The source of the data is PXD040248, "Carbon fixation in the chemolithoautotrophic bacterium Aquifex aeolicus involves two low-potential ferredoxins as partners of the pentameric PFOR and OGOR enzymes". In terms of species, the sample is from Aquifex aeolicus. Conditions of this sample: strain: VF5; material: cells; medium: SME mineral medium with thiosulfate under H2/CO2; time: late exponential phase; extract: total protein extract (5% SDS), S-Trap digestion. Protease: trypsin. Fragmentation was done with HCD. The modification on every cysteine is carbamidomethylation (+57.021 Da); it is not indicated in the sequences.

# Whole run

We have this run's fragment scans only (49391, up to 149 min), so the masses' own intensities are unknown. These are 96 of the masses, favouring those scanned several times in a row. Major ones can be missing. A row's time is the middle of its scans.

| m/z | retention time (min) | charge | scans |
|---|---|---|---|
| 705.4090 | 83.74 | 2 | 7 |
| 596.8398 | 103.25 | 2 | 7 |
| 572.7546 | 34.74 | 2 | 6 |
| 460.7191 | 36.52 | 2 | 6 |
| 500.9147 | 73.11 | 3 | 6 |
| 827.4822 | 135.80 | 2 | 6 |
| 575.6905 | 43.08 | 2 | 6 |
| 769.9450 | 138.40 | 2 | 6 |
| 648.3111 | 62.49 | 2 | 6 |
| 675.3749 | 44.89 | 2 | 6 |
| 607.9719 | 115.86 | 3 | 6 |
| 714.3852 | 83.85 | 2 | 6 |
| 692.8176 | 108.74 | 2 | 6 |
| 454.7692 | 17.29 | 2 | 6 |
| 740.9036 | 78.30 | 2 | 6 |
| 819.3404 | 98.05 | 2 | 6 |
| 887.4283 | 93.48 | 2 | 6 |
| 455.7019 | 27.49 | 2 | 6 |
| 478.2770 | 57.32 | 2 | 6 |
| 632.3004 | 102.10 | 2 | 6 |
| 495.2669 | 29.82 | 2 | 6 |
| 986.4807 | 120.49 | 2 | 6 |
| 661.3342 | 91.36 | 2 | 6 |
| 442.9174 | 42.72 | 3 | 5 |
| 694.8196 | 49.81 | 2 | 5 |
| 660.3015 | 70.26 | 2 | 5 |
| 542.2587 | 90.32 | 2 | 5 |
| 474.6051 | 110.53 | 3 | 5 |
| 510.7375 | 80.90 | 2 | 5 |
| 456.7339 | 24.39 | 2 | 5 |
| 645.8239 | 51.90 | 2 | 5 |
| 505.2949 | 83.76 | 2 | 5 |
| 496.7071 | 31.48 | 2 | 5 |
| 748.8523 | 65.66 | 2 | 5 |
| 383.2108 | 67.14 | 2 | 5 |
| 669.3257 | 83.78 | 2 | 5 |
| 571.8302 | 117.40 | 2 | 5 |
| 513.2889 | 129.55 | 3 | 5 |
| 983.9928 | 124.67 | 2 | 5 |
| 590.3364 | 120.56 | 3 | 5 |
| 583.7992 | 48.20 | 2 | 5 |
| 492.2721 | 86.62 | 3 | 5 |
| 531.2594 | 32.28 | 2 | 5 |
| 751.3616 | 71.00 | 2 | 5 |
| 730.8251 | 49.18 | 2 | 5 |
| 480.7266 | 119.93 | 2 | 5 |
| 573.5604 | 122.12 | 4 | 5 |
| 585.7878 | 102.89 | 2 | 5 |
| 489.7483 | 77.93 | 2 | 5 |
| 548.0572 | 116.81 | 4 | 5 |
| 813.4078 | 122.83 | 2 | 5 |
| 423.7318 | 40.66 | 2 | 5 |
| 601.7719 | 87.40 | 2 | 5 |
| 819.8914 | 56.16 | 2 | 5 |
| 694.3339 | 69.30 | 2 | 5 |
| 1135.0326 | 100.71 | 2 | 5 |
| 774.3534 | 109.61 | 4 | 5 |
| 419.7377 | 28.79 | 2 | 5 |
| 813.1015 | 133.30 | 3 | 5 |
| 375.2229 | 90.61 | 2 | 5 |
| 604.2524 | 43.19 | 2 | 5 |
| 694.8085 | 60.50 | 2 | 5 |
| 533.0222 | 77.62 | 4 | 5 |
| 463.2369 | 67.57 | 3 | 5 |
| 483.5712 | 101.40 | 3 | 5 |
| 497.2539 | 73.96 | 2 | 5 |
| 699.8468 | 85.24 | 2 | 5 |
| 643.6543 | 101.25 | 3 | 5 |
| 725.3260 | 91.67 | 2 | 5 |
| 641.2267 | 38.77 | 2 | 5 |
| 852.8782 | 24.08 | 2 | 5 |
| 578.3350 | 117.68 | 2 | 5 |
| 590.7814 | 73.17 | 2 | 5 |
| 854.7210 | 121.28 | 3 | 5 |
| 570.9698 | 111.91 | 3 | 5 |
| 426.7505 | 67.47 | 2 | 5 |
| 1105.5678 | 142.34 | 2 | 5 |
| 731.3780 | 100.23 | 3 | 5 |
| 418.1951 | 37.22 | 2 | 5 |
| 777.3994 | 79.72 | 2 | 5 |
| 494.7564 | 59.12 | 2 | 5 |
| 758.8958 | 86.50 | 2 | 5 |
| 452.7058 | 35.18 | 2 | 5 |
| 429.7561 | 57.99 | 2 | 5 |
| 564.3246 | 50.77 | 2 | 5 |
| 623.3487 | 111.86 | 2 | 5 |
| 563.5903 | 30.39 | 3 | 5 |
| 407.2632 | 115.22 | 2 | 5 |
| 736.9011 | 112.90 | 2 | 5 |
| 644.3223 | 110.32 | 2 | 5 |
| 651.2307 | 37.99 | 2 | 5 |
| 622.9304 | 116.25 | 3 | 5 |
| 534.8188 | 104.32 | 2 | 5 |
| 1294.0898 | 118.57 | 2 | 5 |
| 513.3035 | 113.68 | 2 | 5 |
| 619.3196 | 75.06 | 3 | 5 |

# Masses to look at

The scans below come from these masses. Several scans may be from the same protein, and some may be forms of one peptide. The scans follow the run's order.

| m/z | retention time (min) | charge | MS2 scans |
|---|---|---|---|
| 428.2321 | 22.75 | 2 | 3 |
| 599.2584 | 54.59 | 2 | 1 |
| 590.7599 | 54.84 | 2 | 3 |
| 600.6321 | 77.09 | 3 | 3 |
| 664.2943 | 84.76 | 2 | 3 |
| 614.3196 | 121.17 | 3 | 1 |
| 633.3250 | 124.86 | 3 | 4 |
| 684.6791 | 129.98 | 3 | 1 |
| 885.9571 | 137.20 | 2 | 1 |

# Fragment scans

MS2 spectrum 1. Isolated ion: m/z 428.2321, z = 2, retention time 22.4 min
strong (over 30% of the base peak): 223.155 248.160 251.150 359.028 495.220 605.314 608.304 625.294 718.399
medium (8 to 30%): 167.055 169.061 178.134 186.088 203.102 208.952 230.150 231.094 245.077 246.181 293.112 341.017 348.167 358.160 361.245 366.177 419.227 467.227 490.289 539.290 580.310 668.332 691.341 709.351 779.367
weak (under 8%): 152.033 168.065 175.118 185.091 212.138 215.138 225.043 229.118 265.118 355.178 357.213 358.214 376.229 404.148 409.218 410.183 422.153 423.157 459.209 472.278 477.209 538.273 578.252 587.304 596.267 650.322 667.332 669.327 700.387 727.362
Best hit: HVEELTK
Assignment confidence: favoured, 70%
Also possible: VHEELTK (outside chance, 5%)
Two adjacent residues could be the other way round.
Peak identities, assuming the first: 230.15 is y2-H2O, 248.16 is y2, 348.17 is b3-H2O, 355.18 is b6^2+, 358.16 is int. VEE, 361.25 is y3, 366.18 is b3, 419.23 is precursor-H2O^2+, 467.23 is a4, 472.28 is y4-H2O, 477.21 is b4-H2O, 490.29 is y4, 495.22 is b4, 580.31 is a5, 608.30 is b5, 691.34 is b6-H2O, 700.39 is y6-H2O, 709.35 is b6, 718.40 is y6

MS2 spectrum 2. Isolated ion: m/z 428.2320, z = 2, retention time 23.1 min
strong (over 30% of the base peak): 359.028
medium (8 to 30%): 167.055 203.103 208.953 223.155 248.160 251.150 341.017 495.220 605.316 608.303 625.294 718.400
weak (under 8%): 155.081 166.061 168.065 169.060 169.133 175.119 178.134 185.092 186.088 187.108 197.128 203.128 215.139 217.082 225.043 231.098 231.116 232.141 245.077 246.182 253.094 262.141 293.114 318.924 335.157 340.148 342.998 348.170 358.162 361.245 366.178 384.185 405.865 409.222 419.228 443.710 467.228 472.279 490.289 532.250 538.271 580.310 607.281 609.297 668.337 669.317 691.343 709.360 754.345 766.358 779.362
Best hit: VHEELTK
Assignment confidence: favoured, 70%
Also possible: HVEELTK (outside chance, 15%)
Two adjacent residues could be the other way round.
Peak identities, assuming the first: 248.16 is y2, 348.17 is b3-H2O, 361.25 is y3, 366.18 is b3, 419.23 is precursor-H2O^2+, 467.23 is a4, 472.28 is y4-H2O, 490.29 is y4, 495.22 is b4, 580.31 is a5, 608.30 is b5, 691.34 is b6-H2O, 709.36 is b6

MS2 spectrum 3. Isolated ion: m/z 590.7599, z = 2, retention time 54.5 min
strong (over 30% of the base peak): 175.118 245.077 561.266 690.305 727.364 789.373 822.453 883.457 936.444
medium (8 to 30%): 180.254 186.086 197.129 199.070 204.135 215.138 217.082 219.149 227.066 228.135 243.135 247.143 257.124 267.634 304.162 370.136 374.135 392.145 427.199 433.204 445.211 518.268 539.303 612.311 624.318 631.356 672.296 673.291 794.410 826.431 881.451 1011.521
Best hit: EDFVEQEER
Assignment confidence: secure, 99%
Peak identities: 175.12 is y1, 217.08 is a2, 219.15 is int. FV-CO, 227.07 is b2-H2O, 245.08 is b2, 247.14 is int. FV, 304.16 is y2, 374.14 is b3-H2O, 392.15 is b3, 433.20 is y3, 561.27 is y4, 672.30 is y5-H2O, 690.31 is y5, 789.37 is y6, 936.44 is y7

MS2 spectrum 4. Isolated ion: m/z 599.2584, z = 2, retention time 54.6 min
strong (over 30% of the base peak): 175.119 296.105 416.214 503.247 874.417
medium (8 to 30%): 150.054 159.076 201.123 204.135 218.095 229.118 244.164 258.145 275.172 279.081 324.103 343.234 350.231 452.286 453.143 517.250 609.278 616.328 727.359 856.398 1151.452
Best hit: CYEELSPDGK
Assignment confidence: secure, 99%
Peak identities: 201.12 is int. LS, 204.14 is y2, 296.11 is a2, 324.10 is b2, 416.21 is y4, 453.14 is b3, 503.25 is y5, 616.33 is y6, 727.36 is y7-H2O, 856.40 is y8-H2O, 874.42 is y8

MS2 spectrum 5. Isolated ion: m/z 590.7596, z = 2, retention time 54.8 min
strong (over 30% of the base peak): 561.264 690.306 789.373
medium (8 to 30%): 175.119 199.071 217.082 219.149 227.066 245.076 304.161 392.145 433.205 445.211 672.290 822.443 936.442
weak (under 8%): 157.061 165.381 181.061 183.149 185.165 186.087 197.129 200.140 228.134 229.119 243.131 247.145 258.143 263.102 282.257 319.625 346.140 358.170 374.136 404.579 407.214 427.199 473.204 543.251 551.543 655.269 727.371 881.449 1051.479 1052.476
Same precursor as scan 3 and at about the same time. The peaks in common include that scan's b3, y1, y2, y3, y4, y5, y6 and y7.
Best hit: EDFVEQEER
Assignment confidence: secure, 99%
Peak identities: 175.12 is y1, 217.08 is a2, 219.15 is int. FV-CO, 227.07 is b2-H2O, 229.12 is int. VE, 245.08 is b2, 247.15 is int. FV, 263.10 is int. DF, 304.16 is y2, 374.14 is b3-H2O, 392.15 is b3, 433.21 is y3, 473.20 is b4-H2O, 543.25 is y4-H2O, 561.26 is y4, 672.29 is y5-H2O, 690.31 is y5, 789.37 is y6, 936.44 is y7, 1051.48 is y8, 1052.48 is y8 13C

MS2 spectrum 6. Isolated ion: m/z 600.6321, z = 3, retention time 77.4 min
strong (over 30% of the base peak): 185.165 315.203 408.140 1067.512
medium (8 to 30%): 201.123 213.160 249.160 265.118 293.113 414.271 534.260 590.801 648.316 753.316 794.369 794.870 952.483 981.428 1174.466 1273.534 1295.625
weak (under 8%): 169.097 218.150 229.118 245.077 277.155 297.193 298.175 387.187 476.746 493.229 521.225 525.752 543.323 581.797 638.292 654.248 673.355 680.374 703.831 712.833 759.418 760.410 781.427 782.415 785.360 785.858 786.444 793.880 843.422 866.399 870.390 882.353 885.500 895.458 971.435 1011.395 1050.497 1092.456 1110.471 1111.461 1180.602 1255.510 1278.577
Best hit: unassigned

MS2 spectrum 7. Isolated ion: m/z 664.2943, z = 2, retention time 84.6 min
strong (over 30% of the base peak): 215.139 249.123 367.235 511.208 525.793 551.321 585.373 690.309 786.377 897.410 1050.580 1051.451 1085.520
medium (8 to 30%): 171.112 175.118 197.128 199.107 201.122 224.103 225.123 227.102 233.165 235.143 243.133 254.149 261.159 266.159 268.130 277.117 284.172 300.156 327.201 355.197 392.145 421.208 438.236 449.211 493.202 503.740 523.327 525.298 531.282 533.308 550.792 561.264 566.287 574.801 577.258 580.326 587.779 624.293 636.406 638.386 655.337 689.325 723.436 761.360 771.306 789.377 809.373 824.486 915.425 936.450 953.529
Compared with scan 3, the neutral mass is about 147.07 Da heavier. Recurring here: scan 3's y1, y4, y5, y6 and y7. Shifted by that mass: scan 3's b2 to 392.15 (b3 here).
Best hit: FEDFVEQEER
Assignment confidence: secure, 99%
Peak identities: 175.12 is y1, 249.12 is a2, 277.12 is b2, 392.15 is b3, 561.26 is y4, 690.31 is y5, 789.38 is y6, 936.45 is y7, 1051.45 is y8

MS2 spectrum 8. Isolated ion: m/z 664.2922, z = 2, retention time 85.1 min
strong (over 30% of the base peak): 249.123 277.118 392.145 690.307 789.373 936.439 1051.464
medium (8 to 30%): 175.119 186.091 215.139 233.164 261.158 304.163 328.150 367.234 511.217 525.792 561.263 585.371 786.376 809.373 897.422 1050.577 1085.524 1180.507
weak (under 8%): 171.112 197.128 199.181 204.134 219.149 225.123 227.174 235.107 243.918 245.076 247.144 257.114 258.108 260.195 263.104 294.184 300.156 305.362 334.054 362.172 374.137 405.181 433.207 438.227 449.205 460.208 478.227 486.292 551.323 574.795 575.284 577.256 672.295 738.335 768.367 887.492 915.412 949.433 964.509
The same precursor as scan 7. Recurring here: that scan's b2, b3, y1, y4, y5, y6, y7 and y8.
Best hit: FEDFVEQEER
Assignment confidence: secure, 99%
Peak identities: 175.12 is y1, 219.15 is int. FV-CO, 235.11 is int. DF-CO, 245.08 is int. ED, 247.14 is int. FV, 249.12 is a2, 258.11 is int. EQ, 263.10 is int. DF, 277.12 is b2, 304.16 is y2, 362.17 is int. DFV, 374.14 is b3-H2O, 392.15 is b3, 433.21 is y3, 460.21 is y7-NH3^2+, 561.26 is y4, 672.30 is y5-H2O, 690.31 is y5, 789.37 is y6, 936.44 is y7, 1051.46 is y8, 1180.51 is y9

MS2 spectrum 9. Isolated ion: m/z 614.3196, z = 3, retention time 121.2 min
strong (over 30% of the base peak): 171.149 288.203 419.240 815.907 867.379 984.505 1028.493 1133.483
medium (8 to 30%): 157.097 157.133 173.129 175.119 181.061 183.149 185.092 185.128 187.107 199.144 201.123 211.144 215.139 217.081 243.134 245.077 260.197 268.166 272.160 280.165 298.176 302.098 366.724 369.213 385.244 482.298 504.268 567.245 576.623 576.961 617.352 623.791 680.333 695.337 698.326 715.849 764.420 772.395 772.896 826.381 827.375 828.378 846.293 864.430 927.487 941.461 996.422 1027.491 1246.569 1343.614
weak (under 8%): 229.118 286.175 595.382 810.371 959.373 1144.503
Best hit: IPSIAIIHEGDYEDIR
Assignment confidence: secure, 99%
Peak identities: 175.12 is y1, 183.15 is a2, 211.14 is b2, 272.16 is int. SIA, 280.17 is b3-H2O, 288.20 is y2, 298.18 is b3, 302.10 is int. EGD, 369.21 is int. PSIA, 385.24 is int. SIAI, 482.30 is b5, 567.25 is y9^2+, 576.62 is y15^3+, 576.96 is y15^3+ 13C, 595.38 is b6, 623.79 is y10^2+, 680.33 is y11^2+, 695.34 is y5, 715.85 is y12^2+, 772.40 is y13^2+, 772.90 is y13^2+ 13C, 810.37 is y6, 815.91 is y14^2+, 864.43 is y15^2+, 867.38 is y7, 996.42 is y8, 1133.48 is y9, 1246.57 is y10

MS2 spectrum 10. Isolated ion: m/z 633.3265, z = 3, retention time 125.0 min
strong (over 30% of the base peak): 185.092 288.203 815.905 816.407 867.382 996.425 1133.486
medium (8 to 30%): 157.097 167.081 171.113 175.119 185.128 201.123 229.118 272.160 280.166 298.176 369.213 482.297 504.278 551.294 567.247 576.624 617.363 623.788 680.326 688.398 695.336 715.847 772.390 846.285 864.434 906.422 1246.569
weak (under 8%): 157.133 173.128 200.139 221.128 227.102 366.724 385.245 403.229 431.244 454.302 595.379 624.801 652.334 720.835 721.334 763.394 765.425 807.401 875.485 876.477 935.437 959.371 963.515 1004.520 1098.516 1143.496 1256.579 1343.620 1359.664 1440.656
Relative to scan 9, this peptide measures about 57.02 Da heavier. The peaks in common include that scan's y10, y10^2+, y11^2+, y12^2+, y13^2+, y14^2+, y15^2+ and y15^3+.
Best hit: GIPSIAIIHEGDYEDIR
Assignment confidence: secure, 99%
Peak identities: 157.10 is int. PS-CO, 157.13 is int. IA-CO, 167.08 is int. PS-H2O, 171.11 is b2, 173.13 is int. SI-CO, 175.12 is y1, 185.09 is int. PS, 185.13 is int. IA, 201.12 is int. SI, 229.12 is int. DI, 272.16 is int. SIA, 280.17 is int. IPS-H2O, 288.20 is y2, 298.18 is int. IPS, 369.21 is int. PSIA, 385.25 is int. SIAI, 403.23 is y3, 482.30 is int. PSIAI, 567.25 is y9^2+, 576.62 is y15^3+, 595.38 is int. PSIAII, 623.79 is y10^2+, 680.33 is y11^2+, 695.34 is y5, 715.85 is y12^2+, 772.39 is y13^2+, 815.91 is y14^2+, 816.41 is y14^2+ 13C, 864.43 is y15^2+, 867.38 is y7, 996.43 is y8, 1133.49 is y9, 1246.57 is y10, 1359.66 is y11

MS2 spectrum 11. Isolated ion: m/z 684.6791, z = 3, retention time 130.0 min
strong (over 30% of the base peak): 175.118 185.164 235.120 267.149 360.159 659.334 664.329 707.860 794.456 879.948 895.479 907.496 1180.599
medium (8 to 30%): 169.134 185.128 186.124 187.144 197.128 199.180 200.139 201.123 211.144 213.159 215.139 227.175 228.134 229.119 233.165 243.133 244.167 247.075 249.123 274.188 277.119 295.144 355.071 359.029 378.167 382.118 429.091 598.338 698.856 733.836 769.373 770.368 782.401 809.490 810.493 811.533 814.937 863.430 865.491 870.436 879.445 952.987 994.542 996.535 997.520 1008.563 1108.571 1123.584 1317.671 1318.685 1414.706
Best hit: FFETLPHGEEAPVIFYR
Assignment confidence: secure, 99%
Peak identities: 169.13 is int. PV-CO, 175.12 is y1, 185.16 is int. VI-CO, 187.14 is int. TL-CO, 197.13 is int. PV, 211.14 is int. LP, 213.16 is int. VI, 215.14 is int. TL, 235.12 is int. PH, 243.13 is y3^2+, 249.12 is int. FE-CO, 267.15 is a2, 277.12 is int. FE, 295.14 is b2, 360.16 is int. FET-H2O, 378.17 is int. FET, 598.34 is y4, 659.33 is y11^2+, 698.86 is y12-H2O^2+, 707.86 is y12^2+, 794.46 is y6, 814.94 is y14^2+, 865.49 is y7, 870.44 is y15-H2O^2+, 879.45 is y15^2+, 879.95 is y15^2+ 13C, 952.99 is y16^2+, 994.54 is y8, 1123.58 is y9, 1180.60 is y10, 1317.67 is y11, 1318.69 is y11 13C, 1414.71 is y12

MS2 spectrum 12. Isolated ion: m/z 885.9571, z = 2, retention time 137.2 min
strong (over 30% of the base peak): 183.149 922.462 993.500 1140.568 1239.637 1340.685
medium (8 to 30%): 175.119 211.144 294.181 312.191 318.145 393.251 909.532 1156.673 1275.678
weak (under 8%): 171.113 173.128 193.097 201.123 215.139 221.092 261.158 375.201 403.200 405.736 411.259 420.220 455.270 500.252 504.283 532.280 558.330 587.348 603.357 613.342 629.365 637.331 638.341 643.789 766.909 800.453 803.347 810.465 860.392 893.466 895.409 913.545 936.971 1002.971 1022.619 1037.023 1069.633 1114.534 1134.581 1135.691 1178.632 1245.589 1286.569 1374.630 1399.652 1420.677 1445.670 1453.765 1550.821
Best hit: GYPITVFAPYLESASR
Assignment confidence: secure, 99%
Peak identities: 173.13 is int. TV-CO, 175.12 is y1, 183.15 is int. PI-CO, 193.10 is a2, 201.12 is int. TV, 211.14 is int. PI, 215.14 is int. IT, 221.09 is b2, 294.18 is int. PIT-H2O, 312.19 is int. PIT, 318.15 is b3, 411.26 is int. PITV, 420.22 is y4, 504.28 is a5, 532.28 is b5, 558.33 is int. PITVF, 629.37 is int. PITVFA, 766.91 is y14-H2O^2+, 922.46 is y8, 993.50 is y9, 1140.57 is y10, 1239.64 is y11, 1340.69 is y12, 1453.77 is y13, 1550.82 is y14
Likely interfering peptide: GFRPPALAVILVGNDPASEIYVNNK [z=3] - 261.16 is y2, 375.20 is y3, 637.33 is y5, 810.47 is b8, 909.53 is b9, 1022.62 is b10, 1134.58 is y10, 1135.69 is b11, 1420.68 is y13

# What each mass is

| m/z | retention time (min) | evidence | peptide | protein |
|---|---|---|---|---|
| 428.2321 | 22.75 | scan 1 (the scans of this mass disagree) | HVEELTK (uncertain) | - |
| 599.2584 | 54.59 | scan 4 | CYEELSPDGK | mds |
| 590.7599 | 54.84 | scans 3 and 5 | EDFVEQEER | mds |
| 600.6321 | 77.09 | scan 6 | not assigned | - |
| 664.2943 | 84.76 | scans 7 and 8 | FEDFVEQEER | mds |
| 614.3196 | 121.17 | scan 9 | IPSIAIIHEGDYEDIR | mds |
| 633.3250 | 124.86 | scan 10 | GIPSIAIIHEGDYEDIR | mds |
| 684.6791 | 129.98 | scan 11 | FFETLPHGEEAPVIFYR | mds |
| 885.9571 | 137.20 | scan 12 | GYPITVFAPYLESASR | mds |

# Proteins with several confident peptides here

- Scans 3, 4, 5, 7, 8, 9, 10, 11 and 12: 7 peptides of GDP-mannose:di-myo-inositol-1,3'-phosphate beta-1,2-mannosyltransferase (mds, O67214). These scans cover residues 30-45, 62-71, 112-128, 226-235 and 285-301 of its 356 residues.